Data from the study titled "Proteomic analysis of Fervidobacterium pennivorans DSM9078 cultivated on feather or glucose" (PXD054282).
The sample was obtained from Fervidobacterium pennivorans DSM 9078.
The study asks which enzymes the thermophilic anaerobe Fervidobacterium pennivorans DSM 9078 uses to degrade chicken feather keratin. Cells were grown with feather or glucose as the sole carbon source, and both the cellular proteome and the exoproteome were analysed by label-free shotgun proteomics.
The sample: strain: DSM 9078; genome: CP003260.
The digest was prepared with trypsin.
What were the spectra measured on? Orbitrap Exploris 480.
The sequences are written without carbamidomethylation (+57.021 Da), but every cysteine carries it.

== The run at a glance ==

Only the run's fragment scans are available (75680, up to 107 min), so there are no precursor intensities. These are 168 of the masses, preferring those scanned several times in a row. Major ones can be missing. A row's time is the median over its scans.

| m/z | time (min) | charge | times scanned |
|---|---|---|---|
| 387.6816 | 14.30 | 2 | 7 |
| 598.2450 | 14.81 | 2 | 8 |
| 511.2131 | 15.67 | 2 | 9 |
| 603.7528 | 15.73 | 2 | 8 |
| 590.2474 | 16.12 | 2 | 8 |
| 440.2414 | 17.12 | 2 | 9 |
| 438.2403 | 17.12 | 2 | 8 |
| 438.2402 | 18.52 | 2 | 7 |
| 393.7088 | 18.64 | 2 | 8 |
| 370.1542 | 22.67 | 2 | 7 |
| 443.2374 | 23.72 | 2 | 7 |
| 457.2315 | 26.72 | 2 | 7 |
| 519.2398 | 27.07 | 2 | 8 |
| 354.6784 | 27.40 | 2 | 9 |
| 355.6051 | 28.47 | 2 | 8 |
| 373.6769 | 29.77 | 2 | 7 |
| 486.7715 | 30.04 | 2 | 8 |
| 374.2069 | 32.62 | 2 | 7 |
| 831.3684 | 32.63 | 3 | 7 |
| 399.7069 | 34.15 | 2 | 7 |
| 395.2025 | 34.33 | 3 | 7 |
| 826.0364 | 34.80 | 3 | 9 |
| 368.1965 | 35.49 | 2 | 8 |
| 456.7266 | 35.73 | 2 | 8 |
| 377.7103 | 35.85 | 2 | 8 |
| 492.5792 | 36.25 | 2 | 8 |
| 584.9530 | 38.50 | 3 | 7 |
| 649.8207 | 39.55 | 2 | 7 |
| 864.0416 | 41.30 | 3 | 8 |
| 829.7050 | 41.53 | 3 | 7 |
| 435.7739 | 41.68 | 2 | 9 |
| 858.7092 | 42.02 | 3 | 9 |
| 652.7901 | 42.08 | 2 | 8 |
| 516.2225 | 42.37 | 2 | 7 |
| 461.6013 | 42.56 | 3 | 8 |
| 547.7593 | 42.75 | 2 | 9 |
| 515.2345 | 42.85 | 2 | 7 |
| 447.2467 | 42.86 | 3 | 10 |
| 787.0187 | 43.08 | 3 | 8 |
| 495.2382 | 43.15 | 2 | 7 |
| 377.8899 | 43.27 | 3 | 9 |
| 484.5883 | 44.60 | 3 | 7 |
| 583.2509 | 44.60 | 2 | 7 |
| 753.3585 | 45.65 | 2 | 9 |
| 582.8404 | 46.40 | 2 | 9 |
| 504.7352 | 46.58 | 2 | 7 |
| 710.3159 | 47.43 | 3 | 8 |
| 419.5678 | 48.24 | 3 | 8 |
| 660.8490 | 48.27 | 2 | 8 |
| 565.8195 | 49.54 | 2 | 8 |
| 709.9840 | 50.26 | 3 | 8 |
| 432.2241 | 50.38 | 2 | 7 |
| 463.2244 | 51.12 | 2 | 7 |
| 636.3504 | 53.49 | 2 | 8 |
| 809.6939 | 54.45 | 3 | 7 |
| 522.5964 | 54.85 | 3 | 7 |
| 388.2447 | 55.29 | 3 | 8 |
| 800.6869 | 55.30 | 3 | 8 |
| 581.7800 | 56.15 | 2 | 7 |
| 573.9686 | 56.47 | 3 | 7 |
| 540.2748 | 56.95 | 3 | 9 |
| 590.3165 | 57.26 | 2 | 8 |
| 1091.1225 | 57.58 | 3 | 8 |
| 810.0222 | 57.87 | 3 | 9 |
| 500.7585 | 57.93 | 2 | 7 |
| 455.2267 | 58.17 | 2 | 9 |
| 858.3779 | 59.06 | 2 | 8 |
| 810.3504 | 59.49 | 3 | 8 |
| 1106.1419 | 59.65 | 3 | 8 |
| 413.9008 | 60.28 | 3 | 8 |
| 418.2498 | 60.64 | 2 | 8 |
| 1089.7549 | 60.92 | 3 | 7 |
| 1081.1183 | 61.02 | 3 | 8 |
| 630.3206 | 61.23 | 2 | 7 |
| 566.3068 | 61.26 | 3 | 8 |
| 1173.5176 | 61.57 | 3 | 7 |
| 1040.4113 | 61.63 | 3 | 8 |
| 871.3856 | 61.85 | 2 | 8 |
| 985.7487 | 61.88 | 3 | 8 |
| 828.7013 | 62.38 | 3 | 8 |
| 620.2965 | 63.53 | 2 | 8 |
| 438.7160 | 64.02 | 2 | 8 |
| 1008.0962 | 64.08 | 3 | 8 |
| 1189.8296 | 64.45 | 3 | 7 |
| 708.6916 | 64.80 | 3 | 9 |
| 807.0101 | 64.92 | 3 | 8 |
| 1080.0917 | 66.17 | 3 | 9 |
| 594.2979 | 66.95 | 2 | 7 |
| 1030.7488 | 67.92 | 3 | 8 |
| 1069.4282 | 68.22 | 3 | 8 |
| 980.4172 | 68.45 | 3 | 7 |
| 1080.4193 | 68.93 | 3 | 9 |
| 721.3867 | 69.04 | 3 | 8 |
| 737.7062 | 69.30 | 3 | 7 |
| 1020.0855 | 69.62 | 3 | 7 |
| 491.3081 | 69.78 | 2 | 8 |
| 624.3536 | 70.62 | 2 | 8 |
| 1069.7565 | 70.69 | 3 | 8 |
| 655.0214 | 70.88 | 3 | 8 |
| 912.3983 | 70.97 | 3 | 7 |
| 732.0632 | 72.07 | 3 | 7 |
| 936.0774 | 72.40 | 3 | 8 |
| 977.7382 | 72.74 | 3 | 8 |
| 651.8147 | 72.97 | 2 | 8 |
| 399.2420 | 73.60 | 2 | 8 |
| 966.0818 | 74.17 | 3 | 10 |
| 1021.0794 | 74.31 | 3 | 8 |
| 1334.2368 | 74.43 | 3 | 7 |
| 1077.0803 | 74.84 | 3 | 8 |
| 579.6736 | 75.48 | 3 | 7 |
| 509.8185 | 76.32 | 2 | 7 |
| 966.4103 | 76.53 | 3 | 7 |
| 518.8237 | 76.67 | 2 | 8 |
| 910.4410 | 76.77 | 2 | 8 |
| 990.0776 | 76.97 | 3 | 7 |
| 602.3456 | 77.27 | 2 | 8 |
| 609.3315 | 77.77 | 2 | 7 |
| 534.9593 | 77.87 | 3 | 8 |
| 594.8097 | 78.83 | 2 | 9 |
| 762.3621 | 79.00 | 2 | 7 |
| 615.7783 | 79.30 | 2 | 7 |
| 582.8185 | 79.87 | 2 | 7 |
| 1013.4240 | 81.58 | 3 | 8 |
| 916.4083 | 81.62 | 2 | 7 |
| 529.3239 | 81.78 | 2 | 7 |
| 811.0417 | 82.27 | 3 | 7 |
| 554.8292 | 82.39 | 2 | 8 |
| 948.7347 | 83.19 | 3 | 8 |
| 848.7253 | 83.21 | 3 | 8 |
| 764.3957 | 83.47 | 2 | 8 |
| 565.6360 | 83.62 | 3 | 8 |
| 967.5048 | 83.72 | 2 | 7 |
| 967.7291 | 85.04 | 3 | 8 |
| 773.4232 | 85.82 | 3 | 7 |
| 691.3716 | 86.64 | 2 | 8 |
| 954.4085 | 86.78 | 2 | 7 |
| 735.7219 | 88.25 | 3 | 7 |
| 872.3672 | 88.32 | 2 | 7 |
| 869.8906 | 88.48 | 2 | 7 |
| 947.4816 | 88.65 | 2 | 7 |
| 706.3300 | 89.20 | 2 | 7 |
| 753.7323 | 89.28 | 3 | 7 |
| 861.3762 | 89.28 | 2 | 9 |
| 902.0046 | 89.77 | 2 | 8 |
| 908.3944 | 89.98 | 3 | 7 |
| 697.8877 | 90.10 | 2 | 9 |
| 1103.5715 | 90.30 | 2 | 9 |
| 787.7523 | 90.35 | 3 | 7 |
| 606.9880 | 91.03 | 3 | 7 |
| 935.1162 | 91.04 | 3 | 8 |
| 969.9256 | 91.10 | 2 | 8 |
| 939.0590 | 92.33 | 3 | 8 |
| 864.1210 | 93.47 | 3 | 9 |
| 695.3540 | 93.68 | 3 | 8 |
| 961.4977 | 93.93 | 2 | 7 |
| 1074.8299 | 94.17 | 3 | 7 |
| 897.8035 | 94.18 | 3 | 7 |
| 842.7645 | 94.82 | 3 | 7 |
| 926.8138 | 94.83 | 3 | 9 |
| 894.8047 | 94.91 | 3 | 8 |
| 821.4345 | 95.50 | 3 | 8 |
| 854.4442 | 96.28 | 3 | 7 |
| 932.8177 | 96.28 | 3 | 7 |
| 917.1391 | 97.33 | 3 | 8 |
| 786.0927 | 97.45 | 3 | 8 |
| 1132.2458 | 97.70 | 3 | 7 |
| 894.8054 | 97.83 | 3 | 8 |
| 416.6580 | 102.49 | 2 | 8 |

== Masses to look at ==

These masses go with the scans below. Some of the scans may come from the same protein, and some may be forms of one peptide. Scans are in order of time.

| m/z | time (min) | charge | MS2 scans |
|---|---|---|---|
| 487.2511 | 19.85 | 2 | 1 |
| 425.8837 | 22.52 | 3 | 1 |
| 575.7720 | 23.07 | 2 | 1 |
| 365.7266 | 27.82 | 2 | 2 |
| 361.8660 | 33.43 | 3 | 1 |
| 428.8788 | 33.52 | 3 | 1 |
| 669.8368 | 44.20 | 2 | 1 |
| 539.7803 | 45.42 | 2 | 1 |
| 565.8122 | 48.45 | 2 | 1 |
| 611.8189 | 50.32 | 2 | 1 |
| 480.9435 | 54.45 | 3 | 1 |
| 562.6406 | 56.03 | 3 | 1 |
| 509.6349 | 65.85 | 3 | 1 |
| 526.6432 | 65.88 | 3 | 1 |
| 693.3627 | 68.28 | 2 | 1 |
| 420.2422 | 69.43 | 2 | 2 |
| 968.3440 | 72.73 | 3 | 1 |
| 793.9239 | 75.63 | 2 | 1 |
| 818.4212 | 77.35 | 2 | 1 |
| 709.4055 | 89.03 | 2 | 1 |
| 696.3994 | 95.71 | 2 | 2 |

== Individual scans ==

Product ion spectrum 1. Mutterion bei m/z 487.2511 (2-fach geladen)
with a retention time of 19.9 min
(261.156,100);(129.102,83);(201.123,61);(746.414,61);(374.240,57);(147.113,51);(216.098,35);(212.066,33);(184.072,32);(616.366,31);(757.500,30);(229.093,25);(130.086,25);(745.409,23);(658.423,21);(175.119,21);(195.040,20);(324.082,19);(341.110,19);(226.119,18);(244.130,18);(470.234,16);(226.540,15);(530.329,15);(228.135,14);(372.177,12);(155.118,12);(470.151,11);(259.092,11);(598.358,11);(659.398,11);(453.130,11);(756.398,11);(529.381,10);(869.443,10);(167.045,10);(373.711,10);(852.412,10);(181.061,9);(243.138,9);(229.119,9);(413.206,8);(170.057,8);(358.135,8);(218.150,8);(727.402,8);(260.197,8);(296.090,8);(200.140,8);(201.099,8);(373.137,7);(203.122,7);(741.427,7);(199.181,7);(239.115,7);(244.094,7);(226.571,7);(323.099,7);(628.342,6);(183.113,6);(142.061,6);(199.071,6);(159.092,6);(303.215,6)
Sequence: NNEEIINK
Certainty: 99%
Peak labels: {"261.156": "y2", "129.102": "y1-H2O", "374.240": "y3", "147.113": "y1", "212.066": "b2-NH3", "616.366": "y5", "229.093": "b2", "130.086": "y1-NH3", "745.409": "y6", "341.110": "b3-NH3", "244.130": "y2-NH3", "372.177": "EEI internal", "470.151": "b4-NH3", "598.358": "y5-H2O", "358.135": "b3", "727.402": "y6-H2O", "201.099": "a2", "373.137": "NEE internal"}

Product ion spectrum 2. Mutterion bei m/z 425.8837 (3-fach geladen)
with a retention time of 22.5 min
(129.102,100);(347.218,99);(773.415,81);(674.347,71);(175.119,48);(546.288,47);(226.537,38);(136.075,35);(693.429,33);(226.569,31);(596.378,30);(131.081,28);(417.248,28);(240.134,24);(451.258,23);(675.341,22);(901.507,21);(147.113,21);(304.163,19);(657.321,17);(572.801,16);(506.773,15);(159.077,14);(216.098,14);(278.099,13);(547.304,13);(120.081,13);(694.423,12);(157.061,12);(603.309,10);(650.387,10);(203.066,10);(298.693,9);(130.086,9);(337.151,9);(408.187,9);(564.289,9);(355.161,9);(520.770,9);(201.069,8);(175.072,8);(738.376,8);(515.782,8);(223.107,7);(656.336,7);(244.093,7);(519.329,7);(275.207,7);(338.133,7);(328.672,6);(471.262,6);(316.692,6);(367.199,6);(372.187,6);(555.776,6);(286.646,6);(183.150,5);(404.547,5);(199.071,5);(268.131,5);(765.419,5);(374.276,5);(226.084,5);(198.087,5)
Sequence: MNEKVQELER
Certainty: 99%
Peak labels: {"773.415": "y6", "674.347": "y5", "175.119": "y1", "546.288": "y4", "417.248": "y3", "451.258": "y7 2+", "901.507": "y7", "304.163": "y2", "657.321": "y5-NH3", "572.801": "y9 2+", "506.773": "y8-H2O 2+", "564.289": "y9-NH3 2+", "515.782": "y8 2+", "656.336": "y5-H2O", "328.672": "y5-H2O 2+", "372.187": "NEK internal"}

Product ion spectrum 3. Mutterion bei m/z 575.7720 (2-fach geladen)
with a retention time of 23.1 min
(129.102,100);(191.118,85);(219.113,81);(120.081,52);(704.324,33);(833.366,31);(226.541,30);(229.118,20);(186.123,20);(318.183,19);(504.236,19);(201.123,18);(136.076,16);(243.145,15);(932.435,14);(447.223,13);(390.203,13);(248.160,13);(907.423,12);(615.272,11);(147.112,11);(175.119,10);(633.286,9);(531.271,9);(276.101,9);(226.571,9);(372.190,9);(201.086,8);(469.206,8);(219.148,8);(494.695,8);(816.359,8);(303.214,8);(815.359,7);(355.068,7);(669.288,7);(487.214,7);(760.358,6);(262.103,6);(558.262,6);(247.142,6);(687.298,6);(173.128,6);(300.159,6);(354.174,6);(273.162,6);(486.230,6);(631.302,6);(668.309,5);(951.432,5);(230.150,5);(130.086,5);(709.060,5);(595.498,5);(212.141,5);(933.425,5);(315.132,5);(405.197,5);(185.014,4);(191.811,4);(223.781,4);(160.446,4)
Sequence: AFVEAEGGKNE
Certainty: 99%
Peak labels: {"191.118": "a2", "219.113": "b2", "120.081": "immonium F", "704.324": "b7", "833.366": "y8", "229.118": "VE internal", "186.123": "GK internal", "318.183": "b3", "504.236": "y5", "201.123": "VE-CO internal", "243.145": "KN internal", "932.435": "y9", "447.223": "b4", "390.203": "y3", "615.272": "y6-H2O", "633.286": "y6", "372.190": "y3-H2O", "201.086": "EA internal", "219.148": "FV-CO internal", "815.359": "y8-H2O", "487.214": "y5-NH3", "262.103": "y2", "247.142": "FV internal", "687.298": "y7-NH3", "486.230": "y5-H2O", "315.132": "AEGG internal"}

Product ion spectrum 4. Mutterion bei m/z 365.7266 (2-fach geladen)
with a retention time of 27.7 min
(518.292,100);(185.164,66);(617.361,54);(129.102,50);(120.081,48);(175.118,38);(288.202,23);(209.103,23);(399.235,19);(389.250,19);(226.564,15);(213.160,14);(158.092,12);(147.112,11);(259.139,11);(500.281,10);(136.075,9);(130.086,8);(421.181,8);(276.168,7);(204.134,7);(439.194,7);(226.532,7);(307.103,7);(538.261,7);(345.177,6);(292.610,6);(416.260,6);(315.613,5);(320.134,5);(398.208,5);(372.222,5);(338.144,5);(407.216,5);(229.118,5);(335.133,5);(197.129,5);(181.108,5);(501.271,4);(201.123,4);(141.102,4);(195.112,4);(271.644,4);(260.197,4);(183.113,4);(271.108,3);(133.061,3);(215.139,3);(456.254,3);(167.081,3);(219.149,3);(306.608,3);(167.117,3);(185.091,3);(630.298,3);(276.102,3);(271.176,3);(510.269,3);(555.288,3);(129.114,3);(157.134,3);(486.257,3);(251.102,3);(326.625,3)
Sequence: unidentified

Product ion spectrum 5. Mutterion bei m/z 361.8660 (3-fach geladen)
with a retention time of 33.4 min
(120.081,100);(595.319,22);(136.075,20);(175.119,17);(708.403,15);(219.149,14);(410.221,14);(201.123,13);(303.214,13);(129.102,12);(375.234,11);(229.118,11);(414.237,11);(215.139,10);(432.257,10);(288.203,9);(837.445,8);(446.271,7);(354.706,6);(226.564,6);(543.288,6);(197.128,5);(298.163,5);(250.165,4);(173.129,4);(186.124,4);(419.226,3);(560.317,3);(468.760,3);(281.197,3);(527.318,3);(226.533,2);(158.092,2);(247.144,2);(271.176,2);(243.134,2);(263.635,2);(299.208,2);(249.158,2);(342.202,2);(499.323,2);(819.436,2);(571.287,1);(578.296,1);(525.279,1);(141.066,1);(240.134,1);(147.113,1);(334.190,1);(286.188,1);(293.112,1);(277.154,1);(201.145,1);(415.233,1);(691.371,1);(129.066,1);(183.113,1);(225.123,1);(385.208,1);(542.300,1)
Sequence: FVELYEKR
Certainty: 99%
Peak labels: {"120.081": "immonium F", "595.319": "y4", "136.075": "immonium Y", "175.119": "y1", "708.403": "y5", "219.149": "a2", "410.221": "y6-H2O 2+", "201.123": "VE-CO internal", "303.214": "y2", "229.118": "VE internal", "215.139": "EL-CO internal", "432.257": "y3", "837.445": "y6", "354.706": "y5 2+", "298.163": "y4 2+", "419.226": "y6 2+", "468.760": "y7 2+", "158.092": "y1-NH3", "247.144": "b2", "243.134": "EL internal", "249.158": "LY-CO internal", "342.202": "VEL internal", "819.436": "y6-H2O", "578.296": "y4-NH3", "286.188": "y2-NH3", "293.112": "YE internal", "277.154": "LY internal", "415.233": "y3-NH3", "691.371": "y5-NH3", "225.123": "EL-H2O internal"}

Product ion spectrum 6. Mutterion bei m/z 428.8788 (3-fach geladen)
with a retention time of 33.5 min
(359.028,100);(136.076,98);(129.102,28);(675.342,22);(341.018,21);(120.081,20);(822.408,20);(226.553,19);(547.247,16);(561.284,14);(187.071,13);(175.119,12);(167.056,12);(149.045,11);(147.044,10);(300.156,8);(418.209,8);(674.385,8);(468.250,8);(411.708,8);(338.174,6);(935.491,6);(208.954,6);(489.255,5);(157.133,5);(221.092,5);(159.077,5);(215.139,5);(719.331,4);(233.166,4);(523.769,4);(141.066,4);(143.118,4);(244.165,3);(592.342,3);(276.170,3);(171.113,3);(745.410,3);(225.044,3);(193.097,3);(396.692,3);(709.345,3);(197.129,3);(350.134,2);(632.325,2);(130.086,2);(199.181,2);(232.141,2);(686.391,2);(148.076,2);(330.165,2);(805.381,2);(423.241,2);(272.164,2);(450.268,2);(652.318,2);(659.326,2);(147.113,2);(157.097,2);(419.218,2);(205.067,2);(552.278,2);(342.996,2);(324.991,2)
Sequence: YGELFKENER
Certainty: 99%
Peak labels: {"136.076": "immonium Y", "675.342": "y5", "120.081": "immonium F", "822.408": "y6", "547.247": "y4", "561.284": "y9 2+", "187.071": "GE internal", "175.119": "y1", "300.156": "GEL internal", "418.209": "y3", "468.250": "y7 2+", "411.708": "y6 2+", "338.174": "y5 2+", "935.491": "y7", "221.092": "b2", "159.077": "GE-CO internal", "523.769": "y8-H2O 2+", "276.170": "FK internal", "193.097": "a2", "350.134": "b3", "805.381": "y6-NH3", "552.278": "y9-H2O 2+"}

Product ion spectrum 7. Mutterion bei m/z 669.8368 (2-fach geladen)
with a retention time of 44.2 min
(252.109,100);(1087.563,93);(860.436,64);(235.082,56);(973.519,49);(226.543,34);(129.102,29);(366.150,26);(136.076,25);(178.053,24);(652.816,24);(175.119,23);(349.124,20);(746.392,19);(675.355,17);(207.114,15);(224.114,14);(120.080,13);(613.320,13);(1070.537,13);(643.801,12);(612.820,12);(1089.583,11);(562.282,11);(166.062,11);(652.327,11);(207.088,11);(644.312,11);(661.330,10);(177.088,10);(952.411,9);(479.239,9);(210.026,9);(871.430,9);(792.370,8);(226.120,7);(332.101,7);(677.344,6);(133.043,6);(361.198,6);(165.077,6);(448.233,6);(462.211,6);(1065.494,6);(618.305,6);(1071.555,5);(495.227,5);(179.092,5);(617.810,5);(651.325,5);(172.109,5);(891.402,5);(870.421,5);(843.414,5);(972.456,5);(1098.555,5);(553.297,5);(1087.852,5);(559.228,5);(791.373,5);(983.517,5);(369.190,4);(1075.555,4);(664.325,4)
Sequence: unidentified

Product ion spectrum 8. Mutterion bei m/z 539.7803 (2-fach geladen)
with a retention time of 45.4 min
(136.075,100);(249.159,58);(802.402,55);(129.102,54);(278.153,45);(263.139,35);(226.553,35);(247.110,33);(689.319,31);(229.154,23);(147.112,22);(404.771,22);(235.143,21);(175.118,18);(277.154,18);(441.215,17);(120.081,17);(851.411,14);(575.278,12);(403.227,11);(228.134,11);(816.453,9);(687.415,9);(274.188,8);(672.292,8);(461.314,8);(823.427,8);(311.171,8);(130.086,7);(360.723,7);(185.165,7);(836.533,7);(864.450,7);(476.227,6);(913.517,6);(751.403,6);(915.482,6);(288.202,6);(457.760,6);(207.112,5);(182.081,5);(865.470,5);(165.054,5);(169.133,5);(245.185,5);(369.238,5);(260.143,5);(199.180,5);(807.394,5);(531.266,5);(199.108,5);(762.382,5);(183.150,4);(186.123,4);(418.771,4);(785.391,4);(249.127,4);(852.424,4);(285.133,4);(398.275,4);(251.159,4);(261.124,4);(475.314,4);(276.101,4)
Sequence: YLLNGDEVR
Certainty: 99%
Peak labels: {"136.075": "immonium Y", "249.159": "a2", "802.402": "y7", "689.319": "y6", "175.118": "y1", "277.154": "b2", "575.278": "y5", "403.227": "y3", "274.188": "y2", "672.292": "y6-NH3", "915.482": "y8", "531.266": "precursor-NH3 2+"}

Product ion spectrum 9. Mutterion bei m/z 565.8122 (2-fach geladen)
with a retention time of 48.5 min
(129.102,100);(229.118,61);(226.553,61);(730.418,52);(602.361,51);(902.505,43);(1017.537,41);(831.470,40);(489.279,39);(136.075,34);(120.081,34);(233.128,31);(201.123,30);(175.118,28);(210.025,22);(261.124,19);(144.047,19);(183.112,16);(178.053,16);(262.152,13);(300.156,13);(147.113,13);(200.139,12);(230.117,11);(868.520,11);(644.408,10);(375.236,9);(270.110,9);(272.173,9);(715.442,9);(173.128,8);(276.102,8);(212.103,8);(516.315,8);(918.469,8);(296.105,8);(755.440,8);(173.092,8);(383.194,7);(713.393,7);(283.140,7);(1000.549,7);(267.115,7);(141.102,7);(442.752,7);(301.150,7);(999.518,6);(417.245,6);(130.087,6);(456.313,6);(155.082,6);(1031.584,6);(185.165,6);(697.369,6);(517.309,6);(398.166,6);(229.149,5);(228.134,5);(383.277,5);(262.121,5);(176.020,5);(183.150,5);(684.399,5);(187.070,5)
Sequence: LDATQINLSR
Certainty: 99%
Peak labels: {"229.118": "b2", "730.418": "y6", "602.361": "y5", "902.505": "y8", "1017.537": "y9", "831.470": "y7", "489.279": "y4", "201.123": "a2", "175.118": "y1", "262.152": "y2", "300.156": "b3", "200.139": "IN-CO internal", "375.236": "y3", "173.092": "AT internal", "383.194": "b4-H2O", "713.393": "y6-NH3", "283.140": "ATQ-H2O internal", "442.752": "y8-H2O 2+", "301.150": "ATQ internal", "999.518": "y9-H2O", "155.082": "AT-H2O internal", "228.134": "IN internal", "187.070": "DA internal"}

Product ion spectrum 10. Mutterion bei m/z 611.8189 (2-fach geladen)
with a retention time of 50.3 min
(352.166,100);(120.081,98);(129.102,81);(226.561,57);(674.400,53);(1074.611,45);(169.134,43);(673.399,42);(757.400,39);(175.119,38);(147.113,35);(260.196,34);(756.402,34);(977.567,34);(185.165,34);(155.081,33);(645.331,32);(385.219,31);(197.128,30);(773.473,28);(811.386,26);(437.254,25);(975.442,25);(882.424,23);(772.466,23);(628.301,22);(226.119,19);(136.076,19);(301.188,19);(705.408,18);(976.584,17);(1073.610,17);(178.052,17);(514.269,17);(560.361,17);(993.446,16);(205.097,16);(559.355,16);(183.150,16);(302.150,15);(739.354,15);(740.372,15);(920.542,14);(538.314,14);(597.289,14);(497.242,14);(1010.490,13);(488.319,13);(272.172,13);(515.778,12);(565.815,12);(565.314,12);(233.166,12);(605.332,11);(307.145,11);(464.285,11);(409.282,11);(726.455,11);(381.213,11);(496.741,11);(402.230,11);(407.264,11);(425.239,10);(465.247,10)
Sequence: VLQADVSEFSK
Certainty: 99%
Peak labels: {"120.081": "immonium F", "129.102": "y1-H2O", "147.113": "y1", "185.165": "a2", "811.386": "y7", "882.424": "y8", "993.446": "y9-NH3", "597.289": "y5", "1010.490": "y9", "381.213": "y3", "496.741": "y9-H2O 2+"}

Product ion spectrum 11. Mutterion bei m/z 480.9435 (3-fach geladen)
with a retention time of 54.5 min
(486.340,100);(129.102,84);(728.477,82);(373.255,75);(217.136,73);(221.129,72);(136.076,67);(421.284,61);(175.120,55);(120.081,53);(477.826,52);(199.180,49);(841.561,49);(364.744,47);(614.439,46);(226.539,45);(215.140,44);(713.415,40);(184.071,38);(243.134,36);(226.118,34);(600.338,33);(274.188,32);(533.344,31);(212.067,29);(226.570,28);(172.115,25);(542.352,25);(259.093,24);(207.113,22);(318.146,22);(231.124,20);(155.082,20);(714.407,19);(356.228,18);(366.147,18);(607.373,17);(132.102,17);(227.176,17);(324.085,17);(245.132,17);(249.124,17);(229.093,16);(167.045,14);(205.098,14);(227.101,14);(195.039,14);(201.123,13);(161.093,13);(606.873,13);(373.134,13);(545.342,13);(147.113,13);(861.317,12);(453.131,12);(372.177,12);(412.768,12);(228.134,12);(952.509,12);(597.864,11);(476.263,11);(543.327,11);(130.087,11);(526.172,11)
Relative to scan 1, the neutral mass is about 467.32 Da heavier. The peaks in common include that scan's b2. Shifted by that mass: that scan's y1 to 614.439 (y5 here), y2 to 728.477 (y6 here), y3 to 841.561 (y7 here).
Sequence: NNEEIINKLVVR
Certainty: 99%
Peak labels: {"486.340": "y4", "728.477": "y6", "373.255": "y3", "421.284": "y7 2+", "175.120": "y1", "477.826": "y8 2+", "841.561": "y7", "364.744": "y6 2+", "614.439": "y5", "274.188": "y2", "533.344": "y9-H2O 2+", "212.067": "b2-NH3", "542.352": "y9 2+", "356.228": "y3-NH3", "607.373": "y10 2+ M+1", "229.093": "b2", "606.873": "y10 2+", "373.134": "NEE internal", "372.177": "EEI internal", "412.768": "y7-NH3 2+", "597.864": "y10-H2O 2+"}

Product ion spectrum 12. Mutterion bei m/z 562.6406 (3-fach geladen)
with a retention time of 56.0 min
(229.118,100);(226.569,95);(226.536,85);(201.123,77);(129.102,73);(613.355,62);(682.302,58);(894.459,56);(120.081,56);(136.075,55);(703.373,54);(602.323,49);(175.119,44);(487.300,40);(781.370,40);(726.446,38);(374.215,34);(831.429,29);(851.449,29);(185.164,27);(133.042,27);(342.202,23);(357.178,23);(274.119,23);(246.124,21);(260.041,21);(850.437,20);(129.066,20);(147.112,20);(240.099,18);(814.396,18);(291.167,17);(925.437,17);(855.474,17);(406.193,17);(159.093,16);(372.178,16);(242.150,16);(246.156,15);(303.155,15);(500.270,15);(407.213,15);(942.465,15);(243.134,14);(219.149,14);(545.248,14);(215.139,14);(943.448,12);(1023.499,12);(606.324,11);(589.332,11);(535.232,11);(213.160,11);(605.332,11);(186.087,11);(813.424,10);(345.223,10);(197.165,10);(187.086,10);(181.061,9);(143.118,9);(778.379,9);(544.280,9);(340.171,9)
Sequence: KLEELIEQTDIQAR
Certainty: 99%
Peak labels: {"613.355": "b5", "703.373": "y6", "602.323": "y5", "175.119": "y1", "487.300": "y4", "726.446": "b6", "374.215": "y3", "831.429": "y7", "357.178": "DIQ internal", "814.396": "y7-NH3", "855.474": "b7", "372.178": "LEE internal", "246.156": "y2", "500.270": "b4", "407.213": "y7-H2O 2+", "942.465": "y8-H2O", "943.448": "y8-NH3", "813.424": "y7-H2O"}
Probably co-isolated: VELVFEDGSK/2 at m/z 561.79, with y1 147.112, b2 229.118, y3 291.167, b3 342.202, y4 406.193, y5 535.232, y6 682.302, y7 781.370, y8 894.459, y9 1023.499

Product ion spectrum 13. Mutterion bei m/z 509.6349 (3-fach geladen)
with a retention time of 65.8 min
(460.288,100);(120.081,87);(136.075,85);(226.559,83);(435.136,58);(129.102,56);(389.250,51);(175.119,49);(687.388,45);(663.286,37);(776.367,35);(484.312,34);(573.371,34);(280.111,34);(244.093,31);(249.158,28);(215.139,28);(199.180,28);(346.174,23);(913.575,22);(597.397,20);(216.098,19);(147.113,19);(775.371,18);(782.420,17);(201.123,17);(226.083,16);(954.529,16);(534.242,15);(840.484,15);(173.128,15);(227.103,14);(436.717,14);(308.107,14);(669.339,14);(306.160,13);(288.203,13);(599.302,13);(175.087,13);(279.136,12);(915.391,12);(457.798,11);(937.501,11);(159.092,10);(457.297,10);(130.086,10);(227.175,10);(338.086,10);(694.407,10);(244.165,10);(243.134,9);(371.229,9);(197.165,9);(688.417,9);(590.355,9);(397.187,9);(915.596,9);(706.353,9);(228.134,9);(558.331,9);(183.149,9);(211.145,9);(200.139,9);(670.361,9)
Sequence: KLEILNENIATLR
Certainty: 99%
Peak labels: {"460.288": "y4", "389.250": "y3", "175.119": "y1", "484.312": "b4", "573.371": "y5", "597.397": "b5", "954.529": "b8", "840.484": "b7", "288.203": "y2", "937.501": "b8-NH3", "694.407": "b6-NH3", "371.229": "b3"}

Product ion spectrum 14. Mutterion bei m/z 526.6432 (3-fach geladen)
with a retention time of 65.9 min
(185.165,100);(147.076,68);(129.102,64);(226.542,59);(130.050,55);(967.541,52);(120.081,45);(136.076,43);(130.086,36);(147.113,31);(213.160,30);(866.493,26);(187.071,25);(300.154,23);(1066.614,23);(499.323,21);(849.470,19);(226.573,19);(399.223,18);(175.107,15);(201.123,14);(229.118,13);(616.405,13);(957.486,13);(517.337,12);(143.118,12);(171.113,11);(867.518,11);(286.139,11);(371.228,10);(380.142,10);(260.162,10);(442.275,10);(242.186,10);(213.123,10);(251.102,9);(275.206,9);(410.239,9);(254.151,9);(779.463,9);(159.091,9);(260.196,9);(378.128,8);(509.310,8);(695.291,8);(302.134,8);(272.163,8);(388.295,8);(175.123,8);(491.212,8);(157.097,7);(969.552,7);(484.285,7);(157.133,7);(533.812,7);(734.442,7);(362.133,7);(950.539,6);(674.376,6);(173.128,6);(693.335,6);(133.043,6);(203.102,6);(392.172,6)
Sequence: LVEGIVTSYVELKK
Certainty: 99%
Peak labels: {"185.165": "a2", "129.102": "y1-H2O", "967.541": "y8", "136.076": "immonium Y", "130.086": "y1-NH3", "147.113": "y1", "213.160": "b2", "866.493": "y7", "187.071": "EG internal", "300.154": "EGI internal", "1066.614": "y9", "499.323": "y4-H2O", "849.470": "y7-NH3", "399.223": "b4", "201.123": "VT internal", "229.118": "VE internal", "616.405": "y5", "517.337": "y4", "143.118": "GI-CO internal", "171.113": "GI internal", "286.139": "VEG internal", "371.228": "a4", "242.186": "LK internal", "251.102": "SY internal", "275.206": "y2", "779.463": "y6", "388.295": "y3", "484.285": "y8 2+", "533.812": "y9 2+", "674.376": "y12-H2O 2+", "173.128": "VT-CO internal"}

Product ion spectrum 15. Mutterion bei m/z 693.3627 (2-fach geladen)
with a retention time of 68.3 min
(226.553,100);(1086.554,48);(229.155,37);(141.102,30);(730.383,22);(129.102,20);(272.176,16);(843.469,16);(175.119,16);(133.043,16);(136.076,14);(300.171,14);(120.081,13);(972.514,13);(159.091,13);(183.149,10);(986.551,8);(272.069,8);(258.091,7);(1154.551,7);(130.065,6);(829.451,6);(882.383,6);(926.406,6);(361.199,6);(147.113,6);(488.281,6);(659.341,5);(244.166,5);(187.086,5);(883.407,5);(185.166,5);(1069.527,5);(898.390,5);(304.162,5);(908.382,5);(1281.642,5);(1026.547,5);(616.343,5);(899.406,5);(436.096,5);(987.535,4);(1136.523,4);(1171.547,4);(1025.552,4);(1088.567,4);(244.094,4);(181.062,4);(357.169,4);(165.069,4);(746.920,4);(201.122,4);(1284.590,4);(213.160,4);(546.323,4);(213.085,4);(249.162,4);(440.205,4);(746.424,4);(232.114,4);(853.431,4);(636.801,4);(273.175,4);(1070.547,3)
Sequence: LWNELNQAIER
Certainty: 99%
Peak labels: {"1086.554": "y9", "730.383": "y6", "272.176": "a2", "843.469": "y7", "175.119": "y1", "300.171": "b2", "972.514": "y8", "159.091": "immonium W", "488.281": "y4", "1069.527": "y9-NH3", "304.162": "y2", "616.343": "y5"}

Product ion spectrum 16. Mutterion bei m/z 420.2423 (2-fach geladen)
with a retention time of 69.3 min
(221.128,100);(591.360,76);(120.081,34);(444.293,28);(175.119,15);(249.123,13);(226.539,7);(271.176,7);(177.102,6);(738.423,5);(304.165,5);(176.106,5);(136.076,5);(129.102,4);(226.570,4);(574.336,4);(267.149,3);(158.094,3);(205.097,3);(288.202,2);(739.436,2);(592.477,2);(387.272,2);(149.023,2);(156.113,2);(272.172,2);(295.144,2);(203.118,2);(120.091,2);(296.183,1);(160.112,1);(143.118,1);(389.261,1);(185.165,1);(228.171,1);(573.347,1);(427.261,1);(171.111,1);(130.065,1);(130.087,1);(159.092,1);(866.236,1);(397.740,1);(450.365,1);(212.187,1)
Sequence: TFFGVLR
Certainty: 99%
Peak labels: {"221.128": "a2", "591.360": "y5", "120.081": "immonium F", "444.293": "y4", "175.119": "y1", "249.123": "b2", "271.176": "y2-NH3", "177.102": "FG-CO internal", "738.423": "y6", "304.165": "FGV internal", "574.336": "y5-NH3", "267.149": "FF-CO internal", "158.094": "y1-NH3", "205.097": "FG internal", "288.202": "y2", "387.272": "y3", "295.144": "FF internal", "296.183": "y5 2+", "427.261": "y4-NH3"}

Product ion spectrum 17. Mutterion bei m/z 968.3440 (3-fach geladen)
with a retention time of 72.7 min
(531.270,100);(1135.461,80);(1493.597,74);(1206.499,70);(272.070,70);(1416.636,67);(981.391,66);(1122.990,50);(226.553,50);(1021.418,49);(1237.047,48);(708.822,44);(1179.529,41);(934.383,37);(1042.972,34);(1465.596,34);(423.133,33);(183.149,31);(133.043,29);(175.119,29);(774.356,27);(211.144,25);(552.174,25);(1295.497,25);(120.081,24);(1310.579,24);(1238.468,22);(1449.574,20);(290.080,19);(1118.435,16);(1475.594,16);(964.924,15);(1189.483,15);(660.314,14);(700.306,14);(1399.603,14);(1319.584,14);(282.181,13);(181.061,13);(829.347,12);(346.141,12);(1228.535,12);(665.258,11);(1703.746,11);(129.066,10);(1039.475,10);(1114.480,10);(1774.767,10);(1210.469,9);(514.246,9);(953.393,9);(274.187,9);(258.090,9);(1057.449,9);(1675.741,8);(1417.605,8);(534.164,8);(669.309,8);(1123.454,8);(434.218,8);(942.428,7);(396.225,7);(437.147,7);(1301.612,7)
Sequence: none found

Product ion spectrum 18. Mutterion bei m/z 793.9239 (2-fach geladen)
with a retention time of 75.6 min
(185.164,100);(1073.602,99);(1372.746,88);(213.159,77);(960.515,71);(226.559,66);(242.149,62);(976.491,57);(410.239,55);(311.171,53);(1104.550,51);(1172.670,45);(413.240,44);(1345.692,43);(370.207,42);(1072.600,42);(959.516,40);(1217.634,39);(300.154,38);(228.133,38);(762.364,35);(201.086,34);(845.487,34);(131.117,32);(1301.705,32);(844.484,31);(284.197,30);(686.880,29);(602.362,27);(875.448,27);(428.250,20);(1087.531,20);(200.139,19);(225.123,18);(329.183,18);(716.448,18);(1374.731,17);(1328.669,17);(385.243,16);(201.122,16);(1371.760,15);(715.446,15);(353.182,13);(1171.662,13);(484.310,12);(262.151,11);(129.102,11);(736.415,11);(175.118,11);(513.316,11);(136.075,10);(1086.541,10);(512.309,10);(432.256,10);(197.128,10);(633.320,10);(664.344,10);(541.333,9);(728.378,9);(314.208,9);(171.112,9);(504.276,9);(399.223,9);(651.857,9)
Sequence: LQQLQTLEEEISR
Certainty: 99%
Peak labels: {"242.149": "b2", "976.491": "y8", "1104.550": "y9", "1345.692": "y11", "370.207": "b3", "1217.634": "y10", "762.364": "y6", "875.448": "y7", "1087.531": "y9-NH3", "225.123": "b2-NH3", "1328.669": "y11-NH3", "353.182": "b3-NH3", "262.151": "y2", "175.118": "y1", "1086.541": "y9-H2O", "633.320": "y5", "664.344": "y11-H2O 2+", "728.378": "y12-H2O 2+", "504.276": "y4"}

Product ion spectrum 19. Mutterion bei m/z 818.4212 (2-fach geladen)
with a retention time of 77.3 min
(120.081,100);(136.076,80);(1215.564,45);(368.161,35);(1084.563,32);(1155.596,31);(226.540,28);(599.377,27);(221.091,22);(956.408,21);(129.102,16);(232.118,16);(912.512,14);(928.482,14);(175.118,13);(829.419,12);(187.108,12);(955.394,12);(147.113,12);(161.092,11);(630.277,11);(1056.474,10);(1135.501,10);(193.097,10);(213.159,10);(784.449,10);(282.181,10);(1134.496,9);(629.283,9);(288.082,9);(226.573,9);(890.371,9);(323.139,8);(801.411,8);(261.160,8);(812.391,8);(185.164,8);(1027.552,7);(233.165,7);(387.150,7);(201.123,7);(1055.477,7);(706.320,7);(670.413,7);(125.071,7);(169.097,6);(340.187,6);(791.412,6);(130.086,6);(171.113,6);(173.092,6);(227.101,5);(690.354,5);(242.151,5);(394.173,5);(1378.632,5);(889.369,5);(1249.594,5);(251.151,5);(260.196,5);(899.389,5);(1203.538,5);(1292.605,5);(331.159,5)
Sequence: GYFLAGDGANAPELIK
Certainty: 75%
Other contenders: GYFLAGDGANAPELLK (confidence 25%)
These differ only by I and L, which have the same mass.
Peak labels (best match): {"120.081": "immonium F", "136.076": "immonium Y", "368.161": "b3", "1084.563": "y11", "1155.596": "y12", "599.377": "y5", "221.091": "b2", "129.102": "y1-H2O", "912.512": "y9", "147.113": "y1", "193.097": "a2", "784.449": "y7", "261.160": "FL internal", "1027.552": "y10", "233.165": "FL-CO internal", "706.320": "b7-H2O", "670.413": "y6", "169.097": "AP internal", "340.187": "PEL internal", "130.086": "y1-NH3", "227.101": "PE internal", "242.151": "LAG internal", "260.196": "y2"}

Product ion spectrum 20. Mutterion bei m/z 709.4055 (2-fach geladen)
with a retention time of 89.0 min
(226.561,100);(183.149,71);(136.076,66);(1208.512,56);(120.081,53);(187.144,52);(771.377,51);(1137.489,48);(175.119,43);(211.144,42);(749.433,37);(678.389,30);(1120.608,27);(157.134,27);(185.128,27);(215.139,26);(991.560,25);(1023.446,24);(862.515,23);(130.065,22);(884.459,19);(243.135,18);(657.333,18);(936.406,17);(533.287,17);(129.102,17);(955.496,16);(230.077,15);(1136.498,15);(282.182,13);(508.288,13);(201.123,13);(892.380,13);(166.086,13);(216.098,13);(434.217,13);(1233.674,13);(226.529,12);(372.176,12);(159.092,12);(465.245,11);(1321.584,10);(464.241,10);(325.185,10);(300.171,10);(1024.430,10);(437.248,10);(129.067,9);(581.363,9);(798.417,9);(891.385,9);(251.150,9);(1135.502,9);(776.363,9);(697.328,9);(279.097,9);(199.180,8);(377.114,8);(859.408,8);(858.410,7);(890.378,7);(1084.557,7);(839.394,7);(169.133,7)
Sequence: AIIEEIAGIGIYR
Certainty: 99%
Peak labels: {"136.076": "immonium Y", "175.119": "y1", "749.433": "y7", "678.389": "y6", "1120.608": "y10", "157.134": "a2", "185.128": "b2", "991.560": "y9", "862.515": "y8", "508.288": "y4", "1233.674": "y11", "372.176": "IEE internal"}

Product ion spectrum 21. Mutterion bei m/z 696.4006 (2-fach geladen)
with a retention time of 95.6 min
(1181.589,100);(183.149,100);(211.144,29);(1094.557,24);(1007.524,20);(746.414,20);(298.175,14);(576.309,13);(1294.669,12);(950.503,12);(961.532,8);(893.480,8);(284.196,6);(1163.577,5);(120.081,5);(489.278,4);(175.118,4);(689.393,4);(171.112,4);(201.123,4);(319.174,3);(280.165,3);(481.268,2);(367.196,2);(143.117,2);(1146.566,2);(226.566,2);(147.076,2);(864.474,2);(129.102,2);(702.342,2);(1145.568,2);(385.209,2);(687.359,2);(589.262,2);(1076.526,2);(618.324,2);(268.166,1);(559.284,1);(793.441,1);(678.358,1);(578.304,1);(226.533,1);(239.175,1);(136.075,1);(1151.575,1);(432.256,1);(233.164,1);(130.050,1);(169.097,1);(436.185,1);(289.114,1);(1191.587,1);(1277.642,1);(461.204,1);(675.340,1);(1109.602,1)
Sequence: GLLFPAYEQLLK
Certainty: 90%
Peak labels: {"961.532": "y8", "284.196": "b3", "120.081": "immonium F", "171.112": "b2", "481.268": "y8 2+", "143.117": "a2", "864.474": "y7", "129.102": "y1-H2O", "793.441": "y6", "136.075": "immonium Y"}

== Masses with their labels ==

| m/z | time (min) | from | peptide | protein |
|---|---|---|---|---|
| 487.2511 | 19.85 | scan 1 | NNEEIINK | Cell division protein ZapB (H9UDE3) |
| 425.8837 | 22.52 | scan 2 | MNEKVQELER | Cell division protein ZapB (H9UDE3) |
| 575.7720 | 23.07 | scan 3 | AFVEAEGGKNE | glyQ |
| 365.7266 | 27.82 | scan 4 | unknown | - |
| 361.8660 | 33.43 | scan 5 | FVELYEKR | Amino acid/amide ABC transporter substrate-binding protein, HAAT family (H9UCU5) |
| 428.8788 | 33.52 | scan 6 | YGELFKENER | glyQ |
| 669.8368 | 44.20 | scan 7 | unknown | - |
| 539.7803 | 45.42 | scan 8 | YLLNGDEVR | smc |
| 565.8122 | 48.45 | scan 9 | LDATQINLSR | smc |
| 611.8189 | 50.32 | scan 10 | VLQADVSEFSK | smc |
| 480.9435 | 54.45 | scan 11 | NNEEIINKLVVR | Cell division protein ZapB (H9UDE3) |
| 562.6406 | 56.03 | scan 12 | KLEELIEQTDIQAR | smc |
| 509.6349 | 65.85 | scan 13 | KLEILNENIATLR | smc |
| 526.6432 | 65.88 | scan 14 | LVEGIVTSYVELKK | Cell division protein ZapB (H9UDE3) |
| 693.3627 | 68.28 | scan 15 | LWNELNQAIER | Cell division protein ZapB (H9UDE3) |
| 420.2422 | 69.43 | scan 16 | TFFGVLR | glyQ |
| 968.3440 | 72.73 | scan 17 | unknown | - |
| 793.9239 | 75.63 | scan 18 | LQQLQTLEEEISR | smc |
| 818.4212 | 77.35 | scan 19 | GYFLAGDGANAPELIK (I or L uncertain) | Amino acid/amide ABC transporter substrate-binding protein, HAAT family (H9UCU5) |
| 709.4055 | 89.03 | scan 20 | AIIEEIAGIGIYR | smc |
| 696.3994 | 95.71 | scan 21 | GLLFPAYEQLLK | glyQ |

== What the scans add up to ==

- Scans 1, 2, 11, 14 and 15: 5 peptides of Cell division protein ZapB (Ferpe_1467, H9UDE3). These scans cover residues 1-24, 29-39 and 56-67 of its 83 residues.
- Scans 3, 6, 16 and 21: 4 peptides of Glycine--tRNA ligase alpha subunit (glyQ, H9UCQ6). These scans cover residues 38-44, 185-194, 227-238 and 274-284 of its 284 residues.
- Scans 5 and 19: 2 peptides of Amino acid/amide ABC transporter substrate-binding protein, HAAT family (Ferpe_1258, H9UCU5). These scans cover residues 239-254 and 282-289 of its 374 residues.
- Scans 8, 9, 10, 12, 13, 18 and 20: 7 peptides of Chromosome partition protein Smc (smc, H9UEK4). These scans cover residues 105-113, 152-164, 174-183, 780-790, 798-810, 894-906 and 1001-1014 of its 1164 residues.